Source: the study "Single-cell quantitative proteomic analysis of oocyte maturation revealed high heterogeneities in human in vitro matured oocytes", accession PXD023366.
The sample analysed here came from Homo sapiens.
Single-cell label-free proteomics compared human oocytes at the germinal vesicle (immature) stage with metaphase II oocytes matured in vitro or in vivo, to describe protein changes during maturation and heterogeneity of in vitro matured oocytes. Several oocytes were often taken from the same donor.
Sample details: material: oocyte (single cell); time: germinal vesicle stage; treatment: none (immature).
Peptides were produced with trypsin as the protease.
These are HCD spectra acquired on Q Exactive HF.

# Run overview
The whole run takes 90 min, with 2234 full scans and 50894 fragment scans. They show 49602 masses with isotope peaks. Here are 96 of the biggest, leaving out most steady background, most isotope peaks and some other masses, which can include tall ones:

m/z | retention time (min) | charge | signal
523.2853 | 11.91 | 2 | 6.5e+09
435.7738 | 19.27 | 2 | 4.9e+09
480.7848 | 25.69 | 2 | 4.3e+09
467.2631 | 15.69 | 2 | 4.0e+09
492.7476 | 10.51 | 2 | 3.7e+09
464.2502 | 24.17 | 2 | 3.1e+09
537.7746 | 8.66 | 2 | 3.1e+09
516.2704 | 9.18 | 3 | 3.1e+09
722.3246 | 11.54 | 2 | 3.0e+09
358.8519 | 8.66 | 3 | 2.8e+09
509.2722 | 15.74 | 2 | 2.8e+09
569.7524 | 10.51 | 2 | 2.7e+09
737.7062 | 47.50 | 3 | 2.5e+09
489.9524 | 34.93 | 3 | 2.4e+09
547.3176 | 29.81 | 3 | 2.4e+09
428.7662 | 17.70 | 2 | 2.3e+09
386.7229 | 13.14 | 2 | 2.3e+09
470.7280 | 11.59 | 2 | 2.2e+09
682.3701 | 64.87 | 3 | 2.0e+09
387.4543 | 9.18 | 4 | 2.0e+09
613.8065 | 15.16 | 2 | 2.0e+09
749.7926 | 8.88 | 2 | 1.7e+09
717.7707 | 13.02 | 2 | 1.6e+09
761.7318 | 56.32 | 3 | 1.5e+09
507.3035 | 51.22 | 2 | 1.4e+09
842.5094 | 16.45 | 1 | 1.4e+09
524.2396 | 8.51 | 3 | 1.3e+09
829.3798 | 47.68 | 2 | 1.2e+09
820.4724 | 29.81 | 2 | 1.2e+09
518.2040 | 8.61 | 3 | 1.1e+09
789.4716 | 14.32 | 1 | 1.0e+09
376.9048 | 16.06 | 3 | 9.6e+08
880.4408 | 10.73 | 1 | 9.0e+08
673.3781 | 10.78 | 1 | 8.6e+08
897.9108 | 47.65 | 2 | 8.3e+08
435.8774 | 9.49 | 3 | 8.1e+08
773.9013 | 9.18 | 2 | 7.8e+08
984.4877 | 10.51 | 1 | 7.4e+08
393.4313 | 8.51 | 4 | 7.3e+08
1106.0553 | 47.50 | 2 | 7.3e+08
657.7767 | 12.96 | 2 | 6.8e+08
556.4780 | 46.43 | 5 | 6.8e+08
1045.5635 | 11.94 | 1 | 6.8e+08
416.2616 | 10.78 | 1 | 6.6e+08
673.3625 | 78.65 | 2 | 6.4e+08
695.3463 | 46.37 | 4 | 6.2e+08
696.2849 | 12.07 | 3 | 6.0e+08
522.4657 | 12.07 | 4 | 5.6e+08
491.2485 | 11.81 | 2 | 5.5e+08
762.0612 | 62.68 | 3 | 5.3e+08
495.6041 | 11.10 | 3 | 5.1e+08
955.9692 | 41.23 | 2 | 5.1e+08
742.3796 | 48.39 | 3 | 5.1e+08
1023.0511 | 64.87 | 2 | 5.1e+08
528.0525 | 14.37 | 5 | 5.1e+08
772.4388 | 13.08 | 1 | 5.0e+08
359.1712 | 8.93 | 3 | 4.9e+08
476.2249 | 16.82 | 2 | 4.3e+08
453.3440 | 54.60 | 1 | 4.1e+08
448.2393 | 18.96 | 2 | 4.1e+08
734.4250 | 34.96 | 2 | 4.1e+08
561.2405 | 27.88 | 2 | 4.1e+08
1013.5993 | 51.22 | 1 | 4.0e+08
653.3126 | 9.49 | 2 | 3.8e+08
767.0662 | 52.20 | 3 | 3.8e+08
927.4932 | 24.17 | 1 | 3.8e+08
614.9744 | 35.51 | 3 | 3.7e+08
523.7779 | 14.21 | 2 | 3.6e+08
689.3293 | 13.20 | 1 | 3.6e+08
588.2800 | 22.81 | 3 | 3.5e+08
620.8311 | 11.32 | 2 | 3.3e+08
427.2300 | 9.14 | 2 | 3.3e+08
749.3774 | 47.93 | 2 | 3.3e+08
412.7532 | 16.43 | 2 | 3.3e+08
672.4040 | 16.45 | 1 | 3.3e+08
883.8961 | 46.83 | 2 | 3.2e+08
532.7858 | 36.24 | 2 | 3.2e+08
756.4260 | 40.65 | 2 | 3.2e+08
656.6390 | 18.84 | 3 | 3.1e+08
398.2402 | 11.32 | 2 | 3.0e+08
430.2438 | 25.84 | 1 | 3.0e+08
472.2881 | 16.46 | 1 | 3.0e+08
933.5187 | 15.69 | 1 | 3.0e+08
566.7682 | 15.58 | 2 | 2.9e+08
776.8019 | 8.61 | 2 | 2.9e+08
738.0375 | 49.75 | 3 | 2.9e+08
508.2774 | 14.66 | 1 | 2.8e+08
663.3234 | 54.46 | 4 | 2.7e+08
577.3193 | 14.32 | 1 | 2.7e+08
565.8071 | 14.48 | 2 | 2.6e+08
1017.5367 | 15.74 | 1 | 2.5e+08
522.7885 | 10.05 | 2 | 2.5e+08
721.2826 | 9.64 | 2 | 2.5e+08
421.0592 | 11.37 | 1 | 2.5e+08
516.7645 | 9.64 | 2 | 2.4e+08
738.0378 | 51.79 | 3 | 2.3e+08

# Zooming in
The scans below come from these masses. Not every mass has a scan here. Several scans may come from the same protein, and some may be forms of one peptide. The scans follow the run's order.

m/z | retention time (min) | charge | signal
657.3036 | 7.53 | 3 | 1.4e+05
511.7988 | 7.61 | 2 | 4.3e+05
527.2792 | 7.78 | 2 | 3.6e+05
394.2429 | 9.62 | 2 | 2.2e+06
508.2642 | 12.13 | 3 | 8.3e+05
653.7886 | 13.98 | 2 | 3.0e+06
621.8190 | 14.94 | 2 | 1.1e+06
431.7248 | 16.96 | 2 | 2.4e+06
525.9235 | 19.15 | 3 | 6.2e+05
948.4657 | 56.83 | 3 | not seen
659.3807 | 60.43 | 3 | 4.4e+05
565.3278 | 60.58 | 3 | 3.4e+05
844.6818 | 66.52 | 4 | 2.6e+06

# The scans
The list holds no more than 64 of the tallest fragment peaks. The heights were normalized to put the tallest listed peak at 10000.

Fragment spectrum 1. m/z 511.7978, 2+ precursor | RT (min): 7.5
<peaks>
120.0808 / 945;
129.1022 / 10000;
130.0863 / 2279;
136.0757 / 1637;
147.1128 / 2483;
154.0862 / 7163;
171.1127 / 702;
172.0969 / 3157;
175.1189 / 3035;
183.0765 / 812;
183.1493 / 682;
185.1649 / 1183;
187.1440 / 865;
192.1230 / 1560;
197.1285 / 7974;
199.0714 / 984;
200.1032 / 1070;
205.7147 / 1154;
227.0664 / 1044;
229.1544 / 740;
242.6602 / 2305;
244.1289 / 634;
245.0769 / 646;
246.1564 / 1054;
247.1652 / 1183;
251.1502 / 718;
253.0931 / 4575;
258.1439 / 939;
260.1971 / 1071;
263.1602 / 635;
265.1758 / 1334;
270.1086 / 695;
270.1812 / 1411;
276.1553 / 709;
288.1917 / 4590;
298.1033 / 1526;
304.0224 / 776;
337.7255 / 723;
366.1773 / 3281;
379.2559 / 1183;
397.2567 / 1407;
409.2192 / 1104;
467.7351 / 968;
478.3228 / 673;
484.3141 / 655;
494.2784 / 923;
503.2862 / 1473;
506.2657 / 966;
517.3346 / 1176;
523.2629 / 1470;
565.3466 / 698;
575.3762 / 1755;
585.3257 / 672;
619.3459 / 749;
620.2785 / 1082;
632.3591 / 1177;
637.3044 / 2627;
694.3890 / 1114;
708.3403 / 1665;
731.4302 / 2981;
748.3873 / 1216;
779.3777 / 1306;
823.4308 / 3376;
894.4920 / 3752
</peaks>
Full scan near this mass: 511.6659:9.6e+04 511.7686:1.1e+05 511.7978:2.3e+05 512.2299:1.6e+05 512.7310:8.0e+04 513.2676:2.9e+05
Peptide call: KYVDKLEK 0.99
Source protein: Ubiquitin carboxyl-terminal hydrolase 5 (USP5, P45974)
Assignments: 147.11 y1 +K, 276.16 y2 +E, 517.33 y4 +KL, 632.36 y5 +D, 731.43 y6 +V, 894.49 y7 +Y, 506.27 b4, 129.10 y1-H2O, 130.09 y1-NH3, 258.14 y2-H2O, 503.29 parent-NH3²⁺, 136.08 immonium Y
Likely interfering peptide: EDAANNYAR, charge 2, m/z 512.23; its peaks: 175.12 y1, 245.08 b2, 246.16 y2, 409.22 y3, 523.26 y4, 637.30 y5, 708.34 y6, 779.38 y7

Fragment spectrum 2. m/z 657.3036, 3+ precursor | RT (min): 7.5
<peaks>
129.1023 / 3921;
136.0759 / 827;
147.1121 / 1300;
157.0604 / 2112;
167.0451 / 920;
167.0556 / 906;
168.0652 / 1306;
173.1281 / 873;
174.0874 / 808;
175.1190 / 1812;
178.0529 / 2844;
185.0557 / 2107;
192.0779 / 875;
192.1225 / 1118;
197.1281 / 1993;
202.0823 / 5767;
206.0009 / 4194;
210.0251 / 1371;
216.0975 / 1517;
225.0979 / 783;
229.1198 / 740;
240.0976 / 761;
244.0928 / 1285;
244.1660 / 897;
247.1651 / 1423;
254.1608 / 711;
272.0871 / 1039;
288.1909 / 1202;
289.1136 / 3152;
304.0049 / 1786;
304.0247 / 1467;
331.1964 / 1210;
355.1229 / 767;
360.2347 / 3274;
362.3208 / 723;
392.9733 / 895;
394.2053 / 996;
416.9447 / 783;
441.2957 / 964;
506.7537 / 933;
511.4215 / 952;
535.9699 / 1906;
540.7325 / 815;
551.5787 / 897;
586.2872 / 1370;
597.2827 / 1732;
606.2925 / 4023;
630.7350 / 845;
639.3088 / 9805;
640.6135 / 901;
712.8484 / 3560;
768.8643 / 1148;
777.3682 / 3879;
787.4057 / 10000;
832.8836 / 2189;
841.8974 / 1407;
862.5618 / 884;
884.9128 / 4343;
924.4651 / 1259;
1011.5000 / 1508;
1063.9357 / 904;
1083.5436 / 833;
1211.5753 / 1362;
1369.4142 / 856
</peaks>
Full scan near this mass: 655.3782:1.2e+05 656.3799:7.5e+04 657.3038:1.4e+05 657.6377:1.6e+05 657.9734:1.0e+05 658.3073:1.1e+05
Peptide call: SNSQENVEASHPSQDGKR 0.99
Source protein: Amyloid-beta A4 precursor protein-binding family A member 1 (APBA1, Q02410)
Assignments: 175.12 y1 +R, 360.23 y3 +GK, 787.41 y7, 394.21 y7²⁺, 924.47 y8 +H, 1011.50 y9 +S, 1211.58 y11 +EA, 606.29 y11²⁺, 712.85 y13²⁺ +NV, 777.37 y14²⁺ +E, 884.91 y16²⁺ +SQ, 202.08 b2 +SN, 289.11 b3 +S, 597.28 y11-H2O²⁺, 832.88 y15-NH3²⁺, 185.06 b2-NH3, 272.09 b3-NH3, 174.09 a2, 216.10 int SQ, 225.10 int SH, 229.12 int VE, 244.09 int EN

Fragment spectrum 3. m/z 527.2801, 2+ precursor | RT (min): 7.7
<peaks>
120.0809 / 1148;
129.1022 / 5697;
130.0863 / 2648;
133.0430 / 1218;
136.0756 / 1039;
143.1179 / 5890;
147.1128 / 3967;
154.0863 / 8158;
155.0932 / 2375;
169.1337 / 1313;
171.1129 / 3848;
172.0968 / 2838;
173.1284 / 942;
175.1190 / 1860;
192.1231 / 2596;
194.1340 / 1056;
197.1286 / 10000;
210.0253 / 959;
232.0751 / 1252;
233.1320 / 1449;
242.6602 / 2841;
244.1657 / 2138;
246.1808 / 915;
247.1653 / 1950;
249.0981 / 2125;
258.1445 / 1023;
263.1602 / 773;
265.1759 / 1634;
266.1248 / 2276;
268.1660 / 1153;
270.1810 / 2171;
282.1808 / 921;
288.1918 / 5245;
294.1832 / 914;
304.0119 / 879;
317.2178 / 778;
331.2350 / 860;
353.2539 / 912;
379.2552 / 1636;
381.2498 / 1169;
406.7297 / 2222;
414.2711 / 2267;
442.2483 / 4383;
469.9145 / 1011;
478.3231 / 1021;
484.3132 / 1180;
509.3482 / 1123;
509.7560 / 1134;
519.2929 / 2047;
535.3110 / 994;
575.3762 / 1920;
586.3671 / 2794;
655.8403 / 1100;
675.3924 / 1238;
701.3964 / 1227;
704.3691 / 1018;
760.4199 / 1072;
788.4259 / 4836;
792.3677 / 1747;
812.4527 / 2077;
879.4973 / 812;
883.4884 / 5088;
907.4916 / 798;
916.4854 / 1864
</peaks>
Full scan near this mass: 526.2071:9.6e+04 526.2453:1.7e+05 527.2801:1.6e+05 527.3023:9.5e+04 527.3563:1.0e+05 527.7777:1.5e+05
Peptide call: no peptide assigned

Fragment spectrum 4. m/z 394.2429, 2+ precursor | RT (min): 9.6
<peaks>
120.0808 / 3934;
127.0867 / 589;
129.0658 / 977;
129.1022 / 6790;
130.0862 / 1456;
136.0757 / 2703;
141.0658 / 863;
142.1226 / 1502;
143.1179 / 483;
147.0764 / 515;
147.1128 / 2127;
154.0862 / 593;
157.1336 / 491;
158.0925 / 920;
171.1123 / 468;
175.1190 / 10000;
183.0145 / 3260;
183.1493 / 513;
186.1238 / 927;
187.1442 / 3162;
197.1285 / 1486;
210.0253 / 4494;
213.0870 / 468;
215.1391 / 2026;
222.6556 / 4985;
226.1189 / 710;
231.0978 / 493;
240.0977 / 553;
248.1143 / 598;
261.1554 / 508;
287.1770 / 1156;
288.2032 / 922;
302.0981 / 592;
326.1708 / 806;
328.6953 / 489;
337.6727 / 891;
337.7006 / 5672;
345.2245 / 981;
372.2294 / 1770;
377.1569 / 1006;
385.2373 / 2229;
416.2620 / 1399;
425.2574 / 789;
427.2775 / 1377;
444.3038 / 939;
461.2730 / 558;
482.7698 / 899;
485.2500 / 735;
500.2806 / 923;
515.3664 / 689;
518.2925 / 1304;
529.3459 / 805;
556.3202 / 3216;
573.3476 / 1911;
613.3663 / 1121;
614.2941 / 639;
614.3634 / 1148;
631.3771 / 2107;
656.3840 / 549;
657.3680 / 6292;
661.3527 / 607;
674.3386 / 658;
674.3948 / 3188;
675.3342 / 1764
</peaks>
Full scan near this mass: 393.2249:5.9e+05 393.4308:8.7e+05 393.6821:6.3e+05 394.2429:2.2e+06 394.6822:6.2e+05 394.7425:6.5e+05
Peptide call: QVSKGIR 0.45; or RLGSLNK 0.30; or other 0.25
The fragments do not clearly separate these candidates.
Source protein: Gelsolin (GSN, P06396), if the peptide is right
Assignments (best match): 175.12 y1 +R, 288.20 y2 +I, 345.22 y3 +G, 500.28 b5, 613.37 b6 +I, 158.09 y1-NH3, 385.24 parent-H2O²⁺

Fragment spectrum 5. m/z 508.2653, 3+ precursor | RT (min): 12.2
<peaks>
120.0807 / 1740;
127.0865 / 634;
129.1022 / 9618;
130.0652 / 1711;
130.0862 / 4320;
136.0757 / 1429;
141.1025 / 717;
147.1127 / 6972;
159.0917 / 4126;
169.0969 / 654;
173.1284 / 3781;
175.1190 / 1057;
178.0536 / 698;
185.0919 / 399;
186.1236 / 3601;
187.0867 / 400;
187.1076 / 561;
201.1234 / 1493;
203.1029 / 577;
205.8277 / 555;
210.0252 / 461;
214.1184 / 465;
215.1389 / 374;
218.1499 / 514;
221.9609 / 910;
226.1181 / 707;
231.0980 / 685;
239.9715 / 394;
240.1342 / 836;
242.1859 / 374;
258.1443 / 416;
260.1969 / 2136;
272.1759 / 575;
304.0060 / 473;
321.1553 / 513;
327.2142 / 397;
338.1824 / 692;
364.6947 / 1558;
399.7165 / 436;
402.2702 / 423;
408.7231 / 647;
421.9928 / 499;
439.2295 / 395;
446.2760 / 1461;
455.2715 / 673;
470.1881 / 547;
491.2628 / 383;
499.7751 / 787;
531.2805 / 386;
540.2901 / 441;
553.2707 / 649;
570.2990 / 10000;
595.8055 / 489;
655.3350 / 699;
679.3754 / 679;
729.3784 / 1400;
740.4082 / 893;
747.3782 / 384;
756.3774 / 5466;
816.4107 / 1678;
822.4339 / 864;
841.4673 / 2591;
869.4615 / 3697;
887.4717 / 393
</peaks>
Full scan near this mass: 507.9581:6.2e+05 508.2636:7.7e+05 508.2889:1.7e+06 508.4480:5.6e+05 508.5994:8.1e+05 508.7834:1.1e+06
Peptide call: NVTEEKYQEALAK 0.99
Source protein: Superoxide dismutase [Mn], mitochondrial (SOD2, P04179)
Assignments: 147.11 y1 +K, 218.15 y2 +A, 402.27 y4 +AL, 822.43 y7 +YQE, 540.29 y9²⁺ +EK, 655.34 y11²⁺ +TE, 214.12 b2 +NV, 129.10 y1-H2O, 130.09 y1-NH3, 201.12 y2-NH3, 531.28 y9-H2O²⁺, 595.81 y10-H2O²⁺, 186.12 a2, 136.08 immonium Y

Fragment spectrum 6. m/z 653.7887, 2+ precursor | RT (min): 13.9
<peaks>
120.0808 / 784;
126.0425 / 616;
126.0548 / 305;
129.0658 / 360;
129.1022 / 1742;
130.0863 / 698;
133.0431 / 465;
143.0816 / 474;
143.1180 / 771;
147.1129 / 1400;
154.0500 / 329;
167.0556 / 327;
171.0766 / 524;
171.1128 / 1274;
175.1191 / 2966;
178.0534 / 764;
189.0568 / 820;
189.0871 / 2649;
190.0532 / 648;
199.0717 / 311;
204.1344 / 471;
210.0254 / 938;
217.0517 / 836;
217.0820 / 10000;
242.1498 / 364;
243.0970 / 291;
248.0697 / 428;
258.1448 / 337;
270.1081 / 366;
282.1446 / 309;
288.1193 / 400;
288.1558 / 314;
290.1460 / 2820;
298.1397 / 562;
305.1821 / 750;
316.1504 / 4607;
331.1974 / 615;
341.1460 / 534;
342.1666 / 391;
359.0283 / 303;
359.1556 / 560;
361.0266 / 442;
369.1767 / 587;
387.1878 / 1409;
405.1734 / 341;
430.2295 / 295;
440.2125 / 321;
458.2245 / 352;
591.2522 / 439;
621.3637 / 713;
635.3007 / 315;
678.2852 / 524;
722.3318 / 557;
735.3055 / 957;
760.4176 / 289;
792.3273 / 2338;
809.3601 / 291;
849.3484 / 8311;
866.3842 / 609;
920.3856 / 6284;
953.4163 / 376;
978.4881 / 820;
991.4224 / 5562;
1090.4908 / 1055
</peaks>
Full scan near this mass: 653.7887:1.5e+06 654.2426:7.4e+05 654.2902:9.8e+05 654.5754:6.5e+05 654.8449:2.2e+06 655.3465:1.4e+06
Peptide call: SEVAAGGGSWDDR 0.99
Source protein: Microtubule-associated protein 1S (MAP1S, Q66K74)
Assignments: 175.12 y1 +R, 290.15 y2 +D, 405.17 y3 +D, 591.25 y4 +W, 678.29 y5 +S, 735.31 y6 +G, 792.33 y7 +G, 849.35 y8 +G, 920.39 y9 +A, 991.42 y10 +A, 1090.49 y11 +V, 217.08 b2 +SE, 316.15 b3 +V, 387.19 b4 +A, 458.22 b5 +A, 359.16 y6-H2O²⁺, 199.07 b2-H2O, 298.14 b3-H2O, 369.18 b4-H2O, 440.21 b5-H2O, 189.09 a2, 288.16 a3, 430.23 a5, 129.07 int AG, 143.08 int AA, 143.12 int VA-CO, 171.11 int VA, 242.15 int VAA

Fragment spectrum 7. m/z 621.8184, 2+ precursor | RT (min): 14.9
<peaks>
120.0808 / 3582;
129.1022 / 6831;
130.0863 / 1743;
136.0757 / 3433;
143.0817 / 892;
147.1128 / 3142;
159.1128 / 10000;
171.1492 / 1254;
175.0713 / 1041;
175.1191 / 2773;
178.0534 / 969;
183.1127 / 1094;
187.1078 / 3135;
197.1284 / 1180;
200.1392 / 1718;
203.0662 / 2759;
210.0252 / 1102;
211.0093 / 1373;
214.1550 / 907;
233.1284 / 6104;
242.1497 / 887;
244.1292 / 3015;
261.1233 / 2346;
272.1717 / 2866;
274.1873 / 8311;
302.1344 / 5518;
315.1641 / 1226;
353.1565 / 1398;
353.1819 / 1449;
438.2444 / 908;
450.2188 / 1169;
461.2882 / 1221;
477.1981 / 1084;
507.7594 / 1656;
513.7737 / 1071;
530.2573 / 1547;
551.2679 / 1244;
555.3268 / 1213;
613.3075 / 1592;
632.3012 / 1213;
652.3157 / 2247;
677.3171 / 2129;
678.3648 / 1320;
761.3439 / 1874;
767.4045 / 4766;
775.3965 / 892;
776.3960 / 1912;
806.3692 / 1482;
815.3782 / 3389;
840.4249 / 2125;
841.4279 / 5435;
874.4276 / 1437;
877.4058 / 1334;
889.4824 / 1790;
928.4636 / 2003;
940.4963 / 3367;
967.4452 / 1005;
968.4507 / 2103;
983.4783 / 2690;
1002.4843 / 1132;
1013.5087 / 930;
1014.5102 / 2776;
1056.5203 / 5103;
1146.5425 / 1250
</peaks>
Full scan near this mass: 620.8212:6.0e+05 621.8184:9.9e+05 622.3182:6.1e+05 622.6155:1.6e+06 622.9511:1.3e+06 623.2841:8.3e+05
Peptide call: SVGALYTTSTDK 0.99
Source protein: F-box/WD repeat-containing protein 9 (FBXW9, Q5XUX1)
Assignments: 147.11 y1 +K, 450.22 y4 +STD, 551.27 y5 +T, 652.32 y6 +T, 815.38 y7 +Y, 928.46 y8 +L, 1056.52 y10 +GA, 187.11 b2 +SV, 244.13 b3 +G, 315.16 b4 +A, 129.10 y1-H2O, 130.09 y1-NH3, 775.40 b8-H2O, 159.11 a2, 242.15 int GAL, 136.08 immonium Y

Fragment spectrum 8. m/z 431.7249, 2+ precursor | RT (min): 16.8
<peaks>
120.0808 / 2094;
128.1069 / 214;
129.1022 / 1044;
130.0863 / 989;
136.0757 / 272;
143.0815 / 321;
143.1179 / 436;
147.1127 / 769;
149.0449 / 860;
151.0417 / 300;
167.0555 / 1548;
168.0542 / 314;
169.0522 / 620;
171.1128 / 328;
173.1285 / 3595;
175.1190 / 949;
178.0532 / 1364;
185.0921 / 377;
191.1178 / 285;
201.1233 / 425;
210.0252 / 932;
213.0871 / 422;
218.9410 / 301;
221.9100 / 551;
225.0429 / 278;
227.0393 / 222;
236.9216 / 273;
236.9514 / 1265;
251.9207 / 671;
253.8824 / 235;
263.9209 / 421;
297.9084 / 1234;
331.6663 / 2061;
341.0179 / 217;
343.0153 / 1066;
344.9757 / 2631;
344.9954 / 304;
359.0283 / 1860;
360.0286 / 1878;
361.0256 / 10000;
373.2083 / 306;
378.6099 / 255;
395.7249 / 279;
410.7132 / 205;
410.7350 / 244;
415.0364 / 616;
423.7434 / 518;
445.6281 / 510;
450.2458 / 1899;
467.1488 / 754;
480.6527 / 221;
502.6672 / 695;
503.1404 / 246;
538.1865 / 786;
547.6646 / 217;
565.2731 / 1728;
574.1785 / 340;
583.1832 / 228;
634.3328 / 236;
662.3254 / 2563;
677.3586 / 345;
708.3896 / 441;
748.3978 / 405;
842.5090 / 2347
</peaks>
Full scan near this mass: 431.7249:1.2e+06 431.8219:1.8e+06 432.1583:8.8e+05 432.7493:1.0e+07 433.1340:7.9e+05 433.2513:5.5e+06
Peptide call: SIPDFQR 0.90
Source protein: Ubiquitin carboxyl-terminal hydrolase 5 (USP5, P45974)
Assignments: 175.12 y1 +R, 450.25 y3 +FQ, 565.27 y4 +D, 662.33 y5 +P, 331.67 y5²⁺, 201.12 b2 +SI, 173.13 a2, 120.08 immonium F

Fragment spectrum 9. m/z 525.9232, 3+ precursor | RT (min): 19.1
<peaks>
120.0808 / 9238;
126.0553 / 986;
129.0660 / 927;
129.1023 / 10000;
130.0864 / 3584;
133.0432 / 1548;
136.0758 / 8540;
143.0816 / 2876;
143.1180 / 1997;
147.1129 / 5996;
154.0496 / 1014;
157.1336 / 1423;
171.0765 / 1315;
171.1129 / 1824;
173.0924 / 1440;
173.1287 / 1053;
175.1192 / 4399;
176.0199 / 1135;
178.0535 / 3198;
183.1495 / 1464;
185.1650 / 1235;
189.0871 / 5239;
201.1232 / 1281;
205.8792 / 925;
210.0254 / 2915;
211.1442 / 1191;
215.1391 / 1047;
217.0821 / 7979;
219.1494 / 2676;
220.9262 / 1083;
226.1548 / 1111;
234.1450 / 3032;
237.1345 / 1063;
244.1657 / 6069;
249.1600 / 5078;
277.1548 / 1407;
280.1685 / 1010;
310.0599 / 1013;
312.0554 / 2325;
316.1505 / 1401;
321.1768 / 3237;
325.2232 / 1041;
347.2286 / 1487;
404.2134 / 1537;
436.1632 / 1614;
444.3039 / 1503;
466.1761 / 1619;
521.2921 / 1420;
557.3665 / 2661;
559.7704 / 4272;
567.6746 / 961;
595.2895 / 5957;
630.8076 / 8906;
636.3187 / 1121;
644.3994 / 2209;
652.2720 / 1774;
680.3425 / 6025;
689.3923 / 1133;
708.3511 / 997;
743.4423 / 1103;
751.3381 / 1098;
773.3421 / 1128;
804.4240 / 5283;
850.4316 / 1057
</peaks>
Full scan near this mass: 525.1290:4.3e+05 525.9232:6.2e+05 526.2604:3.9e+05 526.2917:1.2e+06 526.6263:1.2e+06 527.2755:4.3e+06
Against scan 6, the neutral mass is about 269.18 Da heavier. The peaks in common include that scan's b2, b3 and y1.
Peptide call: SEVAAGGGSWDDRLR 0.99
Source protein: Microtubule-associated protein 1S (MAP1S, Q66K74)
Assignments: 175.12 y1 +R, 444.30 y3 +RL, 280.17 y4²⁺ +D, 559.77 y10²⁺, 595.29 y11²⁺ +A, 630.81 y12²⁺ +A, 680.34 y13²⁺ +V, 217.08 b2 +SE, 316.15 b3 +V, 189.09 a2

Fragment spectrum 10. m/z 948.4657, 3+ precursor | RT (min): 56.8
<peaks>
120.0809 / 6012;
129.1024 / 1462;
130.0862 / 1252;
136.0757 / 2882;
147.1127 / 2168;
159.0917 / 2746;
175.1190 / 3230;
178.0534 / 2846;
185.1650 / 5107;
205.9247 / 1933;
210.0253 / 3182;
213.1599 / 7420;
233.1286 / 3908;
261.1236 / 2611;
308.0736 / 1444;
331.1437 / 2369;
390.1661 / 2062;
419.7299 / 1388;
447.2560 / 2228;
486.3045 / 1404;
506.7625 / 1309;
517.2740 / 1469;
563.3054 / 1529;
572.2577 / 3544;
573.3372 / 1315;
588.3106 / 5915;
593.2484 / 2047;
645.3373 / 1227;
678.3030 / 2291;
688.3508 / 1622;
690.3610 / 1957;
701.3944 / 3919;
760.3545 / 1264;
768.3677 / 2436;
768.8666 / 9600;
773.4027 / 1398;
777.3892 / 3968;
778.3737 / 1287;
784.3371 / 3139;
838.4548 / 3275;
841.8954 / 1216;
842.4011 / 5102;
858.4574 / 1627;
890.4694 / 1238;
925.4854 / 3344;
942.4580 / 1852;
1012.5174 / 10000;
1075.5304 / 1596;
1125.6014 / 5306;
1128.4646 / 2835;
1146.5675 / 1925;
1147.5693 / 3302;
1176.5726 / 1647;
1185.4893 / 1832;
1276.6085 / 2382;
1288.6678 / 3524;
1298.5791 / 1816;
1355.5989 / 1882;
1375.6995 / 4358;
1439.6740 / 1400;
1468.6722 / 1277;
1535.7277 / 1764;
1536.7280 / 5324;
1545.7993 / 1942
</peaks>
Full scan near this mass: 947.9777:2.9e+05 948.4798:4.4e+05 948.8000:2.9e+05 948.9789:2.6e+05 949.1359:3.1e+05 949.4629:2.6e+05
Peptide call: NWRDPDQTDGLGLSYLSSHIANVER 0.99
Source protein: Gelsolin (GSN, P06396)
Assignments: 175.12 y1 +R, 517.27 y4 +NVE, 588.31 y5 +A, 701.39 y6 +I, 838.45 y7 +H, 419.73 y7²⁺, 925.49 y8 +S, 1012.52 y9 +S, 506.76 y9²⁺, 1125.60 y10 +L, 563.31 y10²⁺, 1288.67 y11 +Y, 1375.70 y12 +S, 688.35 y12²⁺, 1545.80 y14 +GL, 773.40 y14²⁺, 858.46 y16²⁺ +GL, 572.26 b4, 784.34 b6 +PD, 1128.46 b9 +QTD, 1185.49 b10 +G, 593.25 b10²⁺, 1298.58 b11 +L, 1355.60 b12 +G, 678.30 b12²⁺, 1468.67 b13 +L, 942.46 parent-H2O³⁺, 136.08 immonium Y, 159.09 immonium W

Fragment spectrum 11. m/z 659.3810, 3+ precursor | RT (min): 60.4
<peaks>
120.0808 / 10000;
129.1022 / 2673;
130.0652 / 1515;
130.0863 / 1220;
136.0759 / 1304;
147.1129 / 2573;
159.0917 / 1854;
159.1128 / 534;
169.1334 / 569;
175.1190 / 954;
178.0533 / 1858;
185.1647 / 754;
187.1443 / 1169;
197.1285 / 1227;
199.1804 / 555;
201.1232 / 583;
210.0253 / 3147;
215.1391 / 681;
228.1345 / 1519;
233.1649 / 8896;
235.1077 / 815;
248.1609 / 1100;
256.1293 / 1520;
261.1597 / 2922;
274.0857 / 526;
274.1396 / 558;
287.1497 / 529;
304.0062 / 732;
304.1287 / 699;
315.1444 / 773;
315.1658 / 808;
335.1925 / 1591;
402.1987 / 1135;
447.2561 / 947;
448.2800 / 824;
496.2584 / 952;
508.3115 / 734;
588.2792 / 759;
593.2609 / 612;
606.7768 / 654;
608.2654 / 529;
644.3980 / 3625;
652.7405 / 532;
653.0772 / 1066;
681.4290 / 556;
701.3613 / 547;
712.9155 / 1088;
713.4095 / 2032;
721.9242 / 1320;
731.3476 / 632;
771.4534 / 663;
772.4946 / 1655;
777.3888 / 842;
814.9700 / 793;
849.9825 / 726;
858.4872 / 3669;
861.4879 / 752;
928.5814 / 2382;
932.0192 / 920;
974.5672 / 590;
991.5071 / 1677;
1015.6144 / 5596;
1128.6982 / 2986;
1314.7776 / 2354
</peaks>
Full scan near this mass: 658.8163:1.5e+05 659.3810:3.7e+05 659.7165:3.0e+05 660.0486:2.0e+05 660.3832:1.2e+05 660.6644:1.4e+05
Peptide call: IFSSVQWLSGVKPVLSTK 0.99
Source protein: (E3-independent) E2 ubiquitin-conjugating enzyme (UBE2O, Q9C0C9)
Assignments: 147.11 y1 +K, 248.16 y2 +T, 335.19 y3 +S, 448.28 y4 +L, 644.40 y6 +PV, 772.49 y7 +K, 928.58 y9 +GV, 1015.61 y10 +S, 508.31 y10²⁺, 1128.70 y11 +L, 1314.78 y12 +W, 721.92 y13²⁺ +Q, 771.45 y14²⁺ +V, 814.97 y15²⁺ +S, 858.49 y16²⁺ +S, 932.02 y17²⁺ +F, 261.16 b2 +IF, 129.10 y1-H2O, 130.09 y1-NH3, 712.92 y13-H2O²⁺, 713.41 y13-NH3²⁺, 849.98 y16-NH3²⁺, 233.16 a2, 169.13 int PV-CO, 197.13 int PV, 201.12 int LS, 228.13 int VQ, 235.11 int FS, 256.13 int SSV-H2O, 274.14 int SSV, 287.15 int QW-CO, 315.14 int QW, 315.17 int SVQ, 402.20 int SSVQ, 120.08 immonium F

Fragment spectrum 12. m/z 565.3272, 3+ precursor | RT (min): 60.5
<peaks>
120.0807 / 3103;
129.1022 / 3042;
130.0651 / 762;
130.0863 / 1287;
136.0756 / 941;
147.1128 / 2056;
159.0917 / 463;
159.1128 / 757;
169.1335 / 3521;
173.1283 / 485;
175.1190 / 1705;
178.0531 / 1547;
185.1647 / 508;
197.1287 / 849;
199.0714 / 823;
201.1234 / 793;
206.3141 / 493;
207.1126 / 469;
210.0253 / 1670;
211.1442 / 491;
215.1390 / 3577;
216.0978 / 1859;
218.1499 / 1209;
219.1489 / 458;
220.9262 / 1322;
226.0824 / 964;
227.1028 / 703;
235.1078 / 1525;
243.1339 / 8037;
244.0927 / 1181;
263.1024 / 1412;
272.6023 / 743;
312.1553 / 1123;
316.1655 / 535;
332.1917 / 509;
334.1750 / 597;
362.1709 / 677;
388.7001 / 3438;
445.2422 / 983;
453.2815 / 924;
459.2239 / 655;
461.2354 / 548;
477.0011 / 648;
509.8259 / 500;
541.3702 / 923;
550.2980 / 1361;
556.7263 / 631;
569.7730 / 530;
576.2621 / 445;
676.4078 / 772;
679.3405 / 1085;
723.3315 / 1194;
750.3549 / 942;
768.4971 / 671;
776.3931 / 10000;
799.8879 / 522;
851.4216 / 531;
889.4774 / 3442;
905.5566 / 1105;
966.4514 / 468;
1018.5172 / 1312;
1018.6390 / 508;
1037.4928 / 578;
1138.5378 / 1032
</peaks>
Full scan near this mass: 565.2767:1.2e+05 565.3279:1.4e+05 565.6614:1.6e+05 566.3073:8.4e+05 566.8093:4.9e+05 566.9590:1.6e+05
Peptide call: NEVSFVIHNLPIIAK 0.99
Source protein: Selenide, water dikinase 2 (SEPHS2, Q99611)
Assignments: 147.11 y1 +K, 218.15 y2 +A, 541.37 y5 +PII, 768.50 y7 +NL, 905.56 y8 +H, 453.28 y8²⁺, 1018.64 y9 +I, 509.83 y9²⁺, 676.41 y12²⁺ +SFV, 244.09 b2 +NE, 129.10 y1-H2O, 130.09 y1-NH3, 201.12 y2-NH3, 226.08 b2-H2O, 216.10 a2, 316.17 int VSF-H2O, 334.18 int VSF, 120.08 immonium F
Likely interfering peptide: IELPELFDR, charge 2, m/z 566.31; its peaks: 175.12 y1, 243.13 b2, 550.30 y4, 679.34 y5, 776.39 y6, 889.48 y7, 1018.52 y8

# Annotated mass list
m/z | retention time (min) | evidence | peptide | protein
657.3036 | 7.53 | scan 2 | SNSQENVEASHPSQDGKR | APBA1
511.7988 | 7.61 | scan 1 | KYVDKLEK | USP5
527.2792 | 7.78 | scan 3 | unassigned | -
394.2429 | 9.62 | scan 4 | QVSKGIR (only a guess) | GSN, if the peptide is right
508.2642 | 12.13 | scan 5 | NVTEEKYQEALAK | SOD2
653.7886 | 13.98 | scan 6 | SEVAAGGGSWDDR | MAP1S
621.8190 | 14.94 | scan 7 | SVGALYTTSTDK | FBXW9
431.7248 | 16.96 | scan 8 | SIPDFQR | USP5
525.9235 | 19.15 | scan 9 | SEVAAGGGSWDDRLR | MAP1S
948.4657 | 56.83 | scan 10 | NWRDPDQTDGLGLSYLSSHIANVER | GSN
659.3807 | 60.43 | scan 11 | IFSSVQWLSGVKPVLSTK | UBE2O
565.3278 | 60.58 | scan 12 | NEVSFVIHNLPIIAK | SEPHS2
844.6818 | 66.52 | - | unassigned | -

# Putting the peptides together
- Scans 1 and 8: 2 peptides of Ubiquitin carboxyl-terminal hydrolase 5 (USP5, P45974). These scans cover residues 346-360 of its 858 residues.
- Scans 6 and 9: 2 peptides of Microtubule-associated protein 1S (MAP1S, Q66K74). These scans cover residues 313-327 of its 1059 residues.